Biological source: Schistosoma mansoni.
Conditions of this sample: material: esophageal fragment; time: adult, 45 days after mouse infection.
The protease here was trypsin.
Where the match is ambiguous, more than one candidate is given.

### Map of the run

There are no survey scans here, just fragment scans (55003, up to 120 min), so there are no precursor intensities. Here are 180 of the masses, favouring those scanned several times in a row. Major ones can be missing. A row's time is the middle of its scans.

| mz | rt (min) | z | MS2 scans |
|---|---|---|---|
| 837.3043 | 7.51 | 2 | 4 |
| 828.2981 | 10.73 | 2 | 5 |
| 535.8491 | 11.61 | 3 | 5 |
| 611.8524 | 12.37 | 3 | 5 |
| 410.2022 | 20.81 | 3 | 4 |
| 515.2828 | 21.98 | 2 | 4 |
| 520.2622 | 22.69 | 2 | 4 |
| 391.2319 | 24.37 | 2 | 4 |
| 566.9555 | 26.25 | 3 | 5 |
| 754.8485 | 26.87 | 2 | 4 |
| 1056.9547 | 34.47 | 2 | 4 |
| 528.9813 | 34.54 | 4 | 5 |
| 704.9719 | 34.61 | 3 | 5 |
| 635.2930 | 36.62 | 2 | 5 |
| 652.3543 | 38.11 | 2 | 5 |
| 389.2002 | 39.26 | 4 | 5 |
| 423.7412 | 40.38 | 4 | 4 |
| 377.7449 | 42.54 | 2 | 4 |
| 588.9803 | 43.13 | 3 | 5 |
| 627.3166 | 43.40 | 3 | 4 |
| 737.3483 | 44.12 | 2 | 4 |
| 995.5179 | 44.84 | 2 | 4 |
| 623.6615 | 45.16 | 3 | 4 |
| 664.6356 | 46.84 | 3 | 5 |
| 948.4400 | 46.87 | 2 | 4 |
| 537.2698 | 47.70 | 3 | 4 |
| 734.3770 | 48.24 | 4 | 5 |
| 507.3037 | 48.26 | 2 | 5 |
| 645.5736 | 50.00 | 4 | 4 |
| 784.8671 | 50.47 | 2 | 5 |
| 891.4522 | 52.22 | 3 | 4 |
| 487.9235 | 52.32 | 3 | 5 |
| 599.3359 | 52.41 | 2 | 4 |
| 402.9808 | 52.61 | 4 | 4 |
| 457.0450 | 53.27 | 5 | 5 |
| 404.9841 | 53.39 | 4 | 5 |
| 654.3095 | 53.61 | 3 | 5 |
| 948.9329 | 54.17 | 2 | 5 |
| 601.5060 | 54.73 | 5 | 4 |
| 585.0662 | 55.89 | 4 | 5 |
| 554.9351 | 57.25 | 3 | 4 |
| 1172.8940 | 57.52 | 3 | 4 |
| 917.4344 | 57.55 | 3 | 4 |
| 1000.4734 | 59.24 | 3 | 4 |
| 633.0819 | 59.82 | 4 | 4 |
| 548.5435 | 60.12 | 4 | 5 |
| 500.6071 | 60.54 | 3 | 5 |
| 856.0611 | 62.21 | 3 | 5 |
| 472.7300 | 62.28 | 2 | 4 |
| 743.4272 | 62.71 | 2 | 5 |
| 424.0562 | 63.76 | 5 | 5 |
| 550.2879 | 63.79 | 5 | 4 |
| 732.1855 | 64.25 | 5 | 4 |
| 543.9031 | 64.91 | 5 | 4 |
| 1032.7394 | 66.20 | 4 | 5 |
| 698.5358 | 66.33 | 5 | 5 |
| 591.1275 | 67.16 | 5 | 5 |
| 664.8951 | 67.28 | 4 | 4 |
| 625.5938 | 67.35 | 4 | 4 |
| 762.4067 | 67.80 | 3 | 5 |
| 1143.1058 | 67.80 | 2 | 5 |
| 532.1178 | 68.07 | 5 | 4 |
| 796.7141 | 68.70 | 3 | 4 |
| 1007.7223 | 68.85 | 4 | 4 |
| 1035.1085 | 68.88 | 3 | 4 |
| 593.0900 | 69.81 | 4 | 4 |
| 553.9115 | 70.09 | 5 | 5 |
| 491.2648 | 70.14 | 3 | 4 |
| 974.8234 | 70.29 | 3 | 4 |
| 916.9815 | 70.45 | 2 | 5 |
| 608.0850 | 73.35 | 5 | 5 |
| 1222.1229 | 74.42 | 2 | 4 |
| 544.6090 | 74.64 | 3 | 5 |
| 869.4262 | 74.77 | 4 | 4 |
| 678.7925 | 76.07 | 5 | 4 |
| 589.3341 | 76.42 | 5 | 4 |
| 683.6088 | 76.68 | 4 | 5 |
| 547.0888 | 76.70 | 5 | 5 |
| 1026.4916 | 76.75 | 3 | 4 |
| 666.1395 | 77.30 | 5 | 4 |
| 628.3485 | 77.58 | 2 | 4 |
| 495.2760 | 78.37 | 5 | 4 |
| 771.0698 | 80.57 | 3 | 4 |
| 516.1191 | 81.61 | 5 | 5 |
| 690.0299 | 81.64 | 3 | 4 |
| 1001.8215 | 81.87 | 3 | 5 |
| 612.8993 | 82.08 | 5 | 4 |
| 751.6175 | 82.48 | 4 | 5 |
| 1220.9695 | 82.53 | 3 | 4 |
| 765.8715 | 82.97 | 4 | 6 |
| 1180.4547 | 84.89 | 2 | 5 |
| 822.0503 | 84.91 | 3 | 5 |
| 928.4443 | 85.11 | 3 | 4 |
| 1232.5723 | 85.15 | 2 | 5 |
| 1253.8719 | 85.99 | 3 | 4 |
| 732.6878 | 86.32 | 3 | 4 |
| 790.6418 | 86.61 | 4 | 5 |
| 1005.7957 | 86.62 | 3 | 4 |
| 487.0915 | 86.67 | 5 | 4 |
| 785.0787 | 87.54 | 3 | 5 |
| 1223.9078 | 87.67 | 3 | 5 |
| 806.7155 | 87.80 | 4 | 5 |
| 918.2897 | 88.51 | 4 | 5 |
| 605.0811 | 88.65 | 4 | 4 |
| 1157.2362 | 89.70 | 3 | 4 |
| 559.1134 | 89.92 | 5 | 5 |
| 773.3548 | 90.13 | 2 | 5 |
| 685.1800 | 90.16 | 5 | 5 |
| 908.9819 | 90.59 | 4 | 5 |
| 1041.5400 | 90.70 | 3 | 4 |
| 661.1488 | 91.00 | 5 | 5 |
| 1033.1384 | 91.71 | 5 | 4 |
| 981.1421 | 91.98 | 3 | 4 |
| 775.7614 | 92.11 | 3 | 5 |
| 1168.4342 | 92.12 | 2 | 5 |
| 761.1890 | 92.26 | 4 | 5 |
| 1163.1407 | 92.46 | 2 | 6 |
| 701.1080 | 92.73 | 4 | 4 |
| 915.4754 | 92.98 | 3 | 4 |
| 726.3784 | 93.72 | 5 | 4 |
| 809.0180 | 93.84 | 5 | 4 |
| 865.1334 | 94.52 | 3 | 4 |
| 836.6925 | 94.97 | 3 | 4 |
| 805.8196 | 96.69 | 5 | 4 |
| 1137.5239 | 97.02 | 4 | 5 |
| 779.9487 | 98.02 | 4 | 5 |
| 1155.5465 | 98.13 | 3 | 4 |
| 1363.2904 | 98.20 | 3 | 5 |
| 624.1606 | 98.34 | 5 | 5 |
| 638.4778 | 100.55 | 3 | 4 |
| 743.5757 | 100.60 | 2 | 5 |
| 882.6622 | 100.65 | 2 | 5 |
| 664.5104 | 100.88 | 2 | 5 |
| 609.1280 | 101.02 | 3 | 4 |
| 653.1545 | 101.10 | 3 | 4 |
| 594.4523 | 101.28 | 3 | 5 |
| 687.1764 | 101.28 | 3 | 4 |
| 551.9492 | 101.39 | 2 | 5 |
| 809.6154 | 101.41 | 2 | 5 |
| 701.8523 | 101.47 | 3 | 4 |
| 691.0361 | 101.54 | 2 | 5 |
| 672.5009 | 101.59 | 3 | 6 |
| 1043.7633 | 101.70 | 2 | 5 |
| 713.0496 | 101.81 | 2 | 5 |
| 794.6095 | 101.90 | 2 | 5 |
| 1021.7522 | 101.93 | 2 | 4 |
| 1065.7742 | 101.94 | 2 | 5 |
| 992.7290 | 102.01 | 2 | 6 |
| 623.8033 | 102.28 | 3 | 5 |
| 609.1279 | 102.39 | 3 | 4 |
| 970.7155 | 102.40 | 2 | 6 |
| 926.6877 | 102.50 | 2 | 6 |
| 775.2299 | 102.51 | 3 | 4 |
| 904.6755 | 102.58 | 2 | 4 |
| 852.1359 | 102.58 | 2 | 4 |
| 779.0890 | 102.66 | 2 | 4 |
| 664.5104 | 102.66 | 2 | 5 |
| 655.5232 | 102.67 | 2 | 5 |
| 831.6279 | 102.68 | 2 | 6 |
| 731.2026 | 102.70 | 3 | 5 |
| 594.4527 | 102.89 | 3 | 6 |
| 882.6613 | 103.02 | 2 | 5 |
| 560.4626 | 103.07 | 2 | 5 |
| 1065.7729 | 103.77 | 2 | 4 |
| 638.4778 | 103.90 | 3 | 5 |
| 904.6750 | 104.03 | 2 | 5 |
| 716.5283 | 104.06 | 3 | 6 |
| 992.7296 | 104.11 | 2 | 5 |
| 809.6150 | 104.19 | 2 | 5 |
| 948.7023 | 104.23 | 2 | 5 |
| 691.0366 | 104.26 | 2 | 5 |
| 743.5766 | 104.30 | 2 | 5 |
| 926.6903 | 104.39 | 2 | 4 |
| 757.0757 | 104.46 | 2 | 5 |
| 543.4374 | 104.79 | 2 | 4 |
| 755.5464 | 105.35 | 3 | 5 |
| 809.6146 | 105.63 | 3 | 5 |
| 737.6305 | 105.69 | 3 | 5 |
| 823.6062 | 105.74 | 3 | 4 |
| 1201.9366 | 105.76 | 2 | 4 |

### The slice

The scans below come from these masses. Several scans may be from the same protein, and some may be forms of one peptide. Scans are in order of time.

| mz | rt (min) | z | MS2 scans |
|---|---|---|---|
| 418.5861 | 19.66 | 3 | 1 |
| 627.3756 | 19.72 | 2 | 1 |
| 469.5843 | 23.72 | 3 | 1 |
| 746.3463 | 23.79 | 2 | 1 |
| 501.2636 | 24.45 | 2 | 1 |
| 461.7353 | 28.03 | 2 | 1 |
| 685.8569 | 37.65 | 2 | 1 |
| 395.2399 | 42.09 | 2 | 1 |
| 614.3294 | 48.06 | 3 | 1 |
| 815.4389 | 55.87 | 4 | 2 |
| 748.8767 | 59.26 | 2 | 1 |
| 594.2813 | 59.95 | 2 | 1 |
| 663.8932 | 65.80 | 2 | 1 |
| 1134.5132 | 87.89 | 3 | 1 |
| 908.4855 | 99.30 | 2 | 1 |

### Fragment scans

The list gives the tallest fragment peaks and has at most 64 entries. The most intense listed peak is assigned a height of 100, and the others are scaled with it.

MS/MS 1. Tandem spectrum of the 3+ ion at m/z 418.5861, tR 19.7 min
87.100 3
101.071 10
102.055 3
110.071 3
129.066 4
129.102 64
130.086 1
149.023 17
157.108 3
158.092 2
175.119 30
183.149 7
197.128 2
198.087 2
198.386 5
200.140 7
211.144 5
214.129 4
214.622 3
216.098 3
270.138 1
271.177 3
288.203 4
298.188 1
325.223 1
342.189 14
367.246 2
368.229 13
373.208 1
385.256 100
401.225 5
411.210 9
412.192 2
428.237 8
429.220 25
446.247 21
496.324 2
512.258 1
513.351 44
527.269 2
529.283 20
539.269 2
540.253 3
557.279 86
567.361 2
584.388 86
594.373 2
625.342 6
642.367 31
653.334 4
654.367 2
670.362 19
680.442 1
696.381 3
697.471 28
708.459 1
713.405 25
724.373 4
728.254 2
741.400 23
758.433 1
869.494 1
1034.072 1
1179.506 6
Putative peptide: RGQSQIAKPIR - almost certain, 99%
Peak identities:
ion	m/z
y3	385.256
y5	584.388
b5	557.279
y4	513.351
a6	642.367
y1	175.119
y6	697.471
b4	429.220
a7	713.405
b7	741.400
a5	529.283
b6	670.362
b3	342.189
y3-NH3	368.229
imm. Q	101.071
b4-H2O	411.210
int PI-CO	183.149
int AK	200.140
a4	401.225
int PI	211.144
y2	288.203
b6-NH3	653.334
b7-NH3	724.373
b2	214.129
y2-NH3	271.177
int QS	216.098
y1-H2O	157.108
b5-NH3	540.253
y4-NH3	496.324
y5-NH3	567.361
int QS-H2O	198.087
y1-NH3	158.092
y3-H2O	367.246
b4-NH3	412.192
b5-H2O	539.269
b8	869.494
b5-H2O^2+	270.138
y6-NH3	680.442

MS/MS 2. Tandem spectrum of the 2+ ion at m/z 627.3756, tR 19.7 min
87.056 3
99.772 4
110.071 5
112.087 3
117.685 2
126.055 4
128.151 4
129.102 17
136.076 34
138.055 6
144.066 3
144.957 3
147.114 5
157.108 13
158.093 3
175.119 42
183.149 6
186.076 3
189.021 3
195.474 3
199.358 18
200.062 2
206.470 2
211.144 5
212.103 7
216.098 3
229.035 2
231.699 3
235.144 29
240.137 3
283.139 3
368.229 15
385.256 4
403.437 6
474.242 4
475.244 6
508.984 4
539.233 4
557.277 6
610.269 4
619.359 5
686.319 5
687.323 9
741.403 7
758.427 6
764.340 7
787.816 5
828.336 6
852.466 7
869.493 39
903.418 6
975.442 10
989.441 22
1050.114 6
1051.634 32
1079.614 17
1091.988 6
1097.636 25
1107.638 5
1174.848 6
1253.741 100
Same neutral mass as scan 1, at another charge and at about the same time. The peaks in common include scan 1's b5, b7, b8, y1 and y3.
Putative peptide: RGQSQIAKPIR - almost certain, 99%
Peak identities:
ion	m/z
parent	1253.741
y1	175.119
b8	869.493
a10	1051.634
y10	1097.636
b10	1079.614
y3-NH3	368.229
y1-H2O	157.108
b7	741.403
b8-NH3	852.466
b5	557.277
y3	385.256
imm. R-NH3	112.087
y1-NH3	158.093

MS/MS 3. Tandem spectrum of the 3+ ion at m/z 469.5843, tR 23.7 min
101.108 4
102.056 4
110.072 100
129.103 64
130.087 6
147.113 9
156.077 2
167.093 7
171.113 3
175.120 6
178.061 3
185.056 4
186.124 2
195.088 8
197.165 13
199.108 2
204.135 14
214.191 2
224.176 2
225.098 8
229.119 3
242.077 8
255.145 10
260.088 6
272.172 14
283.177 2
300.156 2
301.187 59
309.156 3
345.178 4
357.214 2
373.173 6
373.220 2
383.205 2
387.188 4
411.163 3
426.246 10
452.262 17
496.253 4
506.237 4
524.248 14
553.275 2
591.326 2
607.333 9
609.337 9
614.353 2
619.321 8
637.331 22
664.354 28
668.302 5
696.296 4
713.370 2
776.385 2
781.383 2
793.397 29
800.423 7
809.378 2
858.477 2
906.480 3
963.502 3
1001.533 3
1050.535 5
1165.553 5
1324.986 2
Putative peptide: KIDSGLEGHPTPR - more likely than not, 75%
Peak identities:
ion	m/z
imm. H	110.072
y7	793.397
y6	664.354
y4-H2O	452.262
y2	272.172
y2-NH3	255.145
y5	607.333
int GH	195.088
int DSG-H2O	242.077
int GH-CO	167.093
b8	800.423
int DSG	260.088
y1	175.120
int IDSG	373.173
y11	1165.553
y10	1050.535
int SGLE	387.188
a1	101.108
imm. E	102.056
y9	963.502
int GL	171.113
int ID	229.119
y8	906.480
y3	373.220
int PT	199.108
b3	357.214
b6	614.353
int GLE	300.156
a2	214.191
b2-H2O	224.176

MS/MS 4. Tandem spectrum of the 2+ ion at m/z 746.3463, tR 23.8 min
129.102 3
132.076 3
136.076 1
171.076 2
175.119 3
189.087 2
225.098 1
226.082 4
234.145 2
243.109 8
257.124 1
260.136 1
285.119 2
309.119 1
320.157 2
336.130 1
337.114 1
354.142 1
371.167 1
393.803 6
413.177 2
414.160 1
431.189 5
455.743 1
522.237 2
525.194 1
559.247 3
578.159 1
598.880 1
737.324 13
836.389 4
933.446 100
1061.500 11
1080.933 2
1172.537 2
Putative peptide: STNQQPVSQEMSR - almost certain, 99%
Peak identities:
ion	m/z
y8	933.446
y6	737.324
y9	1061.500
int NQ	243.109
b4	431.189
y7	836.389
y1	175.119
b5	559.247
y10-NH3	1172.537
y4	522.237
b3-H2O	285.119
b2-H2O	171.076
b4-H2O	413.177
b2	189.087
b4-NH3	414.160
int QQ	257.124
int NQQ	371.167

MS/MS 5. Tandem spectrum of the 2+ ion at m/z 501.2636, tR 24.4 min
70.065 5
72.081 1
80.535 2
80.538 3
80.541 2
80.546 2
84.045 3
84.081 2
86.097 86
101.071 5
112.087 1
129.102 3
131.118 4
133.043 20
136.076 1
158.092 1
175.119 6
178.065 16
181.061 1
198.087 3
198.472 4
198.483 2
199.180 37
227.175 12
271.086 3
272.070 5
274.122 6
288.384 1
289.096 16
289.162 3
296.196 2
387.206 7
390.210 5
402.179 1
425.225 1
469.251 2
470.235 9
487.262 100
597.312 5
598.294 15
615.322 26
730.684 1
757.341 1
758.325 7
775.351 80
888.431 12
Putative peptide: ILC[+57.0215]QPTGGR - almost certain, 99%
Peak identities:
ion	m/z
y5	487.262
imm. L/I	86.097
y7	775.351
a2	199.180
y6	615.322
imm. C(cam)	133.043
int C[+57.0215]Q	289.096
y6-NH3	598.294
y8	888.431
b2	227.175
y5-NH3	470.235
y7-NH3	758.325
b3	387.206
y1	175.119
int LC[+57.0215]	274.122
imm. P	70.065
y6-H2O	597.312
imm. Q	101.071
y4	390.210
y3	289.162
imm. Q-NH3	84.045
y5-H2O	469.251
y1-NH3	158.092
y7-H2O	757.341
imm. R-NH3	112.087
int LC[+57.0215]Q	402.179

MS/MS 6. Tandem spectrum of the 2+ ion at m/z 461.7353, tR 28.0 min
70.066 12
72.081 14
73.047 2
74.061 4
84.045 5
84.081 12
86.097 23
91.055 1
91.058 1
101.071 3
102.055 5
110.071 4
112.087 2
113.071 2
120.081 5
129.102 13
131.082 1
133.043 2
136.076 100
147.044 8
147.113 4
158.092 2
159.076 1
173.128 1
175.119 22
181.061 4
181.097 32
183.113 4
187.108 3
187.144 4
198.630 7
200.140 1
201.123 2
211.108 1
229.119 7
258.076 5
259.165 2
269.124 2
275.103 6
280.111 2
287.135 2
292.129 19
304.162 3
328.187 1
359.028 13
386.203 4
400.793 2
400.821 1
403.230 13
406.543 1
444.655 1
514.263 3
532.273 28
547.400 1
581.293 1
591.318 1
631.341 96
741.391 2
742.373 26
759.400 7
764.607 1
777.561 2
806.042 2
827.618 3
Putative peptide: YQVEVER - almost certain, 99%
Peak identities:
ion	m/z
imm. Y	136.076
y5	631.341
y4	532.273
y6-NH3	742.373
y1	175.119
b2	292.129
imm. V	72.081
y3	403.230
y6	759.400
int VE	229.119
b2-NH3	275.103
imm. E-H2O	84.045
imm. E	102.055
y3-NH3	386.203
y2	304.162
imm. Q	101.071
y4-H2O	514.263
y2-NH3	287.135
y6-H2O	741.391
y1-NH3	158.092
imm. R-NH3	112.087
int VE-CO	201.123
int VEV	328.187
int VE-H2O	211.108

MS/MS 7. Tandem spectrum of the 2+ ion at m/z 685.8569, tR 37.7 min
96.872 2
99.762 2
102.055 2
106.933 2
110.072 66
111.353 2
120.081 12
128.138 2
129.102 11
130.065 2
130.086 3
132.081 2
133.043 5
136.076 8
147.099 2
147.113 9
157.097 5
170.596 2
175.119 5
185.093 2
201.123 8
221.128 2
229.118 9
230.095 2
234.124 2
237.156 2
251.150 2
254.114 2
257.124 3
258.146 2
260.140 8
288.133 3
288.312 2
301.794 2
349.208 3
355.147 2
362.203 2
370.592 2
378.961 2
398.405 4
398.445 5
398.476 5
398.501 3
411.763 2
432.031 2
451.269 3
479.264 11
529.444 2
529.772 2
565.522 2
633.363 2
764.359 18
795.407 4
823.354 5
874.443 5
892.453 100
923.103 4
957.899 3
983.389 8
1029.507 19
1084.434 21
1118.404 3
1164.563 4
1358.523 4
Putative peptide: DLLHPSFREEK - almost certain, 99%
Peak identities:
ion	m/z
y7	892.453
imm. H	110.072
y8	1029.507
imm. F	120.081
b4	479.264
y1-H2O	129.102
b2	229.118
y1	147.113
a2	201.123
int PS-CO	157.097
y7-H2O	874.443
y6	795.407
a4	451.269
y1-NH3	130.086
int PS	185.093
int LH	251.150
imm. E	102.055
y2-H2O	258.146

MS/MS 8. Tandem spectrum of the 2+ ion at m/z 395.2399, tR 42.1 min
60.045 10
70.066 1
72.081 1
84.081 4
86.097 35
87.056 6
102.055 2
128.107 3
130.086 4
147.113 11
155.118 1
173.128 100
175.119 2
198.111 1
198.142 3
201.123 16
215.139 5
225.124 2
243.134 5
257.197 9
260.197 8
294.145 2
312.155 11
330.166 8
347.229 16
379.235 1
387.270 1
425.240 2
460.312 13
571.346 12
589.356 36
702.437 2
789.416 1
Putative peptide: SLELSLK - almost certain, 99%
Peak identities:
ion	m/z
a2	173.128
y5	589.356
imm. L/I	86.097
y3	347.229
b2	201.123
y4	460.312
y5-H2O	571.346
b3-H2O	312.155
y1	147.113
a1	60.045
y2	260.197
b3	330.166
int LE-CO	215.139
int LE	243.134
imm. K-NH3	84.081
y1-NH3	130.086
y6	702.437
b4-H2O	425.240
imm. E	102.055
int LE-H2O	225.124

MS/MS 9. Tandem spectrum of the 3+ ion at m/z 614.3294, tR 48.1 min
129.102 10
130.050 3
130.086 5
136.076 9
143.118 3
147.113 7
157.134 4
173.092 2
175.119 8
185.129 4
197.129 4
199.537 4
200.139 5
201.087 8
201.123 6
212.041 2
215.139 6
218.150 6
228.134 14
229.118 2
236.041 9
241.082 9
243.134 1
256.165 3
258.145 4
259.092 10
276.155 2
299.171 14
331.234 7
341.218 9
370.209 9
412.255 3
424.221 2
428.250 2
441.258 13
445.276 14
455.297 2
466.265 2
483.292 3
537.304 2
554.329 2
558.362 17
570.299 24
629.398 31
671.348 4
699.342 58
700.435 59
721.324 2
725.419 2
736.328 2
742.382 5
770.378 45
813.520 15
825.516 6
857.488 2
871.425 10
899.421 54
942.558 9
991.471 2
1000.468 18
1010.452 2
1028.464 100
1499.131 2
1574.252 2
Putative peptide: no reliable match

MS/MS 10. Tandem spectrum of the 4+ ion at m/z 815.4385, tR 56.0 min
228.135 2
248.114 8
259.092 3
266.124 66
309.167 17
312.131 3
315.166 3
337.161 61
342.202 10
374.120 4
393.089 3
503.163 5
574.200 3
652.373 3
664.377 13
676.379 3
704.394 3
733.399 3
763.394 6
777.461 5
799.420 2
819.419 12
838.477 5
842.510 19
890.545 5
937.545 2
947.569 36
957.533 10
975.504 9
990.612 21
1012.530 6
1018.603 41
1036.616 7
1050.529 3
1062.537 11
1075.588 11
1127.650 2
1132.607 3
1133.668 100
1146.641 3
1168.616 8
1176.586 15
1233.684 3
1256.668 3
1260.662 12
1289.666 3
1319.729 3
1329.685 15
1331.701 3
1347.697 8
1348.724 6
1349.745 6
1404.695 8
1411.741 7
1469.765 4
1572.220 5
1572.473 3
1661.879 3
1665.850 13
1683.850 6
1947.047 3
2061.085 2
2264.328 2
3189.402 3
Putative peptide: AGHAPITNLHGVSGVGGASINSQPVVRPDLLGAP - highly likely, 90%
Peak identities:
ion	m/z
y11	1133.668
b3	266.124
b4	337.161
y10-H2O	1018.603
a4	309.167
int PVVRPD	664.377
b19-H2O	1665.850
int DLL	342.202
b3-H2O	248.114
b12	1168.616
b15	1411.741
y10	1036.616
b17^2+	763.394
b10	1012.530
b19	1683.850
y8	838.477
y20	1947.047
int PITNLH	676.379
int SIN	315.166
int NL	228.135
y9	937.545

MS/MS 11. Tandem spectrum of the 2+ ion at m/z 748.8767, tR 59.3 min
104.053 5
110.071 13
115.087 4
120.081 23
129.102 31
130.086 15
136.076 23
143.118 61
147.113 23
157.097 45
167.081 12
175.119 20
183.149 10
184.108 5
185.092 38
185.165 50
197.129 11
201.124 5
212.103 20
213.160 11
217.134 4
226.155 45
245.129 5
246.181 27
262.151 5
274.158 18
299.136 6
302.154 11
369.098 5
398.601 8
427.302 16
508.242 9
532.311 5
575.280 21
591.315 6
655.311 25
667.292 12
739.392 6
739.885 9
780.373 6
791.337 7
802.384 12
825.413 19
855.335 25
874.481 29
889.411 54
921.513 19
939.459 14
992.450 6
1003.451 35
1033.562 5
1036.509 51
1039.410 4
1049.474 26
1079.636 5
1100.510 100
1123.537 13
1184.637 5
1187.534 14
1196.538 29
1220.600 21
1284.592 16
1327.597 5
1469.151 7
Putative peptide: LVPSPNSFFM[+15.9949]DVK - almost certain, 99%
Peak identities:
ion	m/z
y9	1100.510
y7	889.411
y9-CH4SO	1036.509
a2	185.165
y8	1003.451
y1-H2O	129.102
y2	246.181
y5	655.311
imm. F	120.081
y1	147.113
y11-CH4SO	1220.600
b8-NH3	825.413
y11	1284.592
y1-NH3	130.086
y10	1187.534
y8-CH4SO	939.459
y10-CH4SO	1123.537
y6	802.384
b2	213.160
y4	508.242
b6-NH3	591.315
int SPN	299.136
imm. M	104.053

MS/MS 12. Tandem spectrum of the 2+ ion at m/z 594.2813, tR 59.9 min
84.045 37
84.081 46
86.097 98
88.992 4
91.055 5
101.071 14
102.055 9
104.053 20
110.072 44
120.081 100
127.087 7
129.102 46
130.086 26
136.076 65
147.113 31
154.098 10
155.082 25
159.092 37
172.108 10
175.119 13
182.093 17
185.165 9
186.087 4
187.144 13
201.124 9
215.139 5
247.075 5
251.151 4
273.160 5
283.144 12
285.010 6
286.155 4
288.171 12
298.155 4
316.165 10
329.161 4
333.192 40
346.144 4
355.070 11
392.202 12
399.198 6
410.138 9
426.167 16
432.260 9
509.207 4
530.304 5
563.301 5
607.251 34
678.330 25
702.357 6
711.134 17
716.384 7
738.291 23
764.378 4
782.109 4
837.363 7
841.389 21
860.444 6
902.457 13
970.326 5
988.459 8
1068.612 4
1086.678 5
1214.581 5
Putative peptide: QAFYDMVWK - almost certain, 99%
Peak identities:
ion	m/z
imm. F	120.081
imm. Y	136.076
y1-H2O	129.102
imm. K-NH3	84.081
y2	333.192
imm. Q-NH3	84.045
imm. W	159.092
b5-H2O	607.251
y1	147.113
y1-NH3	130.086
y5	678.330
b6-H2O	738.291
y6	841.389
imm. M	104.053
b2-H2O	182.093
int FYD	426.167
a1	101.071
a2	172.108
y2-NH3	316.165
int YDM	410.138
y3	432.260
y7	988.459
b7-H2O	837.363
y4	563.301
int DM	247.075
int DMV	346.144
b3-H2O	329.161
int VW	286.155
int YDMV	509.207

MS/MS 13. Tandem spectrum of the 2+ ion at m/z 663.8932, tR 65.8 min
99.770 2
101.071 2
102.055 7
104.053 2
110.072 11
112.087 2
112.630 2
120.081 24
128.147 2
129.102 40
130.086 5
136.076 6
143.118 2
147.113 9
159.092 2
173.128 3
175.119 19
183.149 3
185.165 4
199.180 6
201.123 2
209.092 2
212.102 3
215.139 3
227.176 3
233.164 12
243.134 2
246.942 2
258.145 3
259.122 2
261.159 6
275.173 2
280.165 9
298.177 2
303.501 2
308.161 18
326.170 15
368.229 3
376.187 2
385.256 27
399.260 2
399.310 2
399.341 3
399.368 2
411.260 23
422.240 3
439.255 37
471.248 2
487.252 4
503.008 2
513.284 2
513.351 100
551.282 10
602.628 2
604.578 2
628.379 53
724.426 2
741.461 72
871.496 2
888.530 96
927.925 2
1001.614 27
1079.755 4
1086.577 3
Putative peptide: [-17.0265]-QTLLFLDKPIR - almost certain, 99%
Peak identities:
ion	m/z
y4	513.351
y7	888.530
y6	741.461
y5	628.379
b4	439.255
y3	385.256
y8	1001.614
imm. F	120.081
a4	411.260
y1	175.119
b3-H2O	308.161
b3	326.170
int LF-CO	233.164
int LF	261.159
int LL-CO	199.180
y3-NH3	368.229
int TL	215.139
int LL	227.176
a3	298.177
y7-NH3	871.496
imm. Q	101.071
int FLD	376.187
imm. R-NH3	112.087

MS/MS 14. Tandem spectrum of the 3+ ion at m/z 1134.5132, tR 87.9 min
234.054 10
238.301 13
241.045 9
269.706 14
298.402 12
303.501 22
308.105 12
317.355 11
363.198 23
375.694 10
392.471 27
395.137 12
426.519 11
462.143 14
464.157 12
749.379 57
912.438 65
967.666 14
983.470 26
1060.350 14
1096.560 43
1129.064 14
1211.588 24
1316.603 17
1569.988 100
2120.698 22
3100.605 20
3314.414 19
Putative peptide: EDFDNLRDPLTEEEQDMLDLAYGLTDTSR - highly likely, 90%
Peak identities:
ion	m/z
y8	912.438
y7	749.379
y10	1096.560
y9	983.470
y11	1211.588
y3	363.198
b11	1316.603

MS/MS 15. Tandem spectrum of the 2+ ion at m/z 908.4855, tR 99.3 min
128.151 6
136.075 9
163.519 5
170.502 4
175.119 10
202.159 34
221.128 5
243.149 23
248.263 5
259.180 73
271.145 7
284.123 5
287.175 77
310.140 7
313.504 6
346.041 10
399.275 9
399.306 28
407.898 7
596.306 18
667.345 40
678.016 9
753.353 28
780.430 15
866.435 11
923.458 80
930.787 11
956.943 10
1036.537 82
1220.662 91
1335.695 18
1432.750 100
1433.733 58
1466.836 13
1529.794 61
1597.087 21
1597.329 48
Putative peptide: unassigned

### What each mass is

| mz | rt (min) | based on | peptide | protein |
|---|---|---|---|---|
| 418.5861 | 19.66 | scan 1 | RGQSQIAKPIR | Kinesin heavy chain (A0A3Q0KBF8) |
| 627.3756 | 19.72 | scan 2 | RGQSQIAKPIR | Kinesin heavy chain (A0A3Q0KBF8) |
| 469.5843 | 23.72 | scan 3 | KIDSGLEGHPTPR (uncertain) | - |
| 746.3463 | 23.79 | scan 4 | STNQQPVSQEMSR | type I protein arginine methyltransferase (A0A5K4FBJ5) |
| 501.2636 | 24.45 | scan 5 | ILC[+57.0215]QPTGGR | Putative 40s ribosomal protein S27 (G4VN01) |
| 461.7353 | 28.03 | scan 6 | YQVEVER | Kinesin heavy chain (A0A3Q0KBF8) |
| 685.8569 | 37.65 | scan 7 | DLLHPSFREEK | Putative 40s ribosomal protein S27 (G4VN01) |
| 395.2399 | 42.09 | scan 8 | SLELSLK | Kinesin heavy chain (A0A3Q0KBF8) |
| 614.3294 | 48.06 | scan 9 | not assigned | - |
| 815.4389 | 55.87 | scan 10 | AGHAPITNLHGVSGVGGASINSQPVVRPDLLGAP | Kinesin heavy chain (A0A3Q0KBF8) |
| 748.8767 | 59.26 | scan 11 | LVPSPNSFFM[+15.9949]DVK | Putative 40s ribosomal protein S27 (G4VN01) |
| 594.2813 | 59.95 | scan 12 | QAFYDMVWK | type I protein arginine methyltransferase (A0A5K4FBJ5) |
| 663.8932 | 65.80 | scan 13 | [-17.0265]-QTLLFLDKPIR | type I protein arginine methyltransferase (A0A5K4FBJ5) |
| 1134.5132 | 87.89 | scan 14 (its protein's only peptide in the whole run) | EDFDNLRDPLTEEEQDMLDLAYGLTDTSR | Putative adrenodoxin (A0A3Q0KCS0) (rests on one peptide) |
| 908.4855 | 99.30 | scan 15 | not assigned | - |

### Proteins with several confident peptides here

- Scans 1, 2, 6, 8 and 10: 4 peptides of Kinesin heavy chain (A0A3Q0KBF8). These scans cover residues 957-963, 976-982 and 996-1040 of its 1040 residues.
- Scans 4, 12 and 13: 3 peptides of type I protein arginine methyltransferase (A0A5K4FBJ5). These scans cover residues 90-98, 141-153 and 497-507 of its 553 residues.
- Scans 5, 7 and 11: 3 peptides of Putative 40s ribosomal protein S27 (G4VN01). These scans cover residues 6-16, 24-36 and 62-70 of its 84 residues.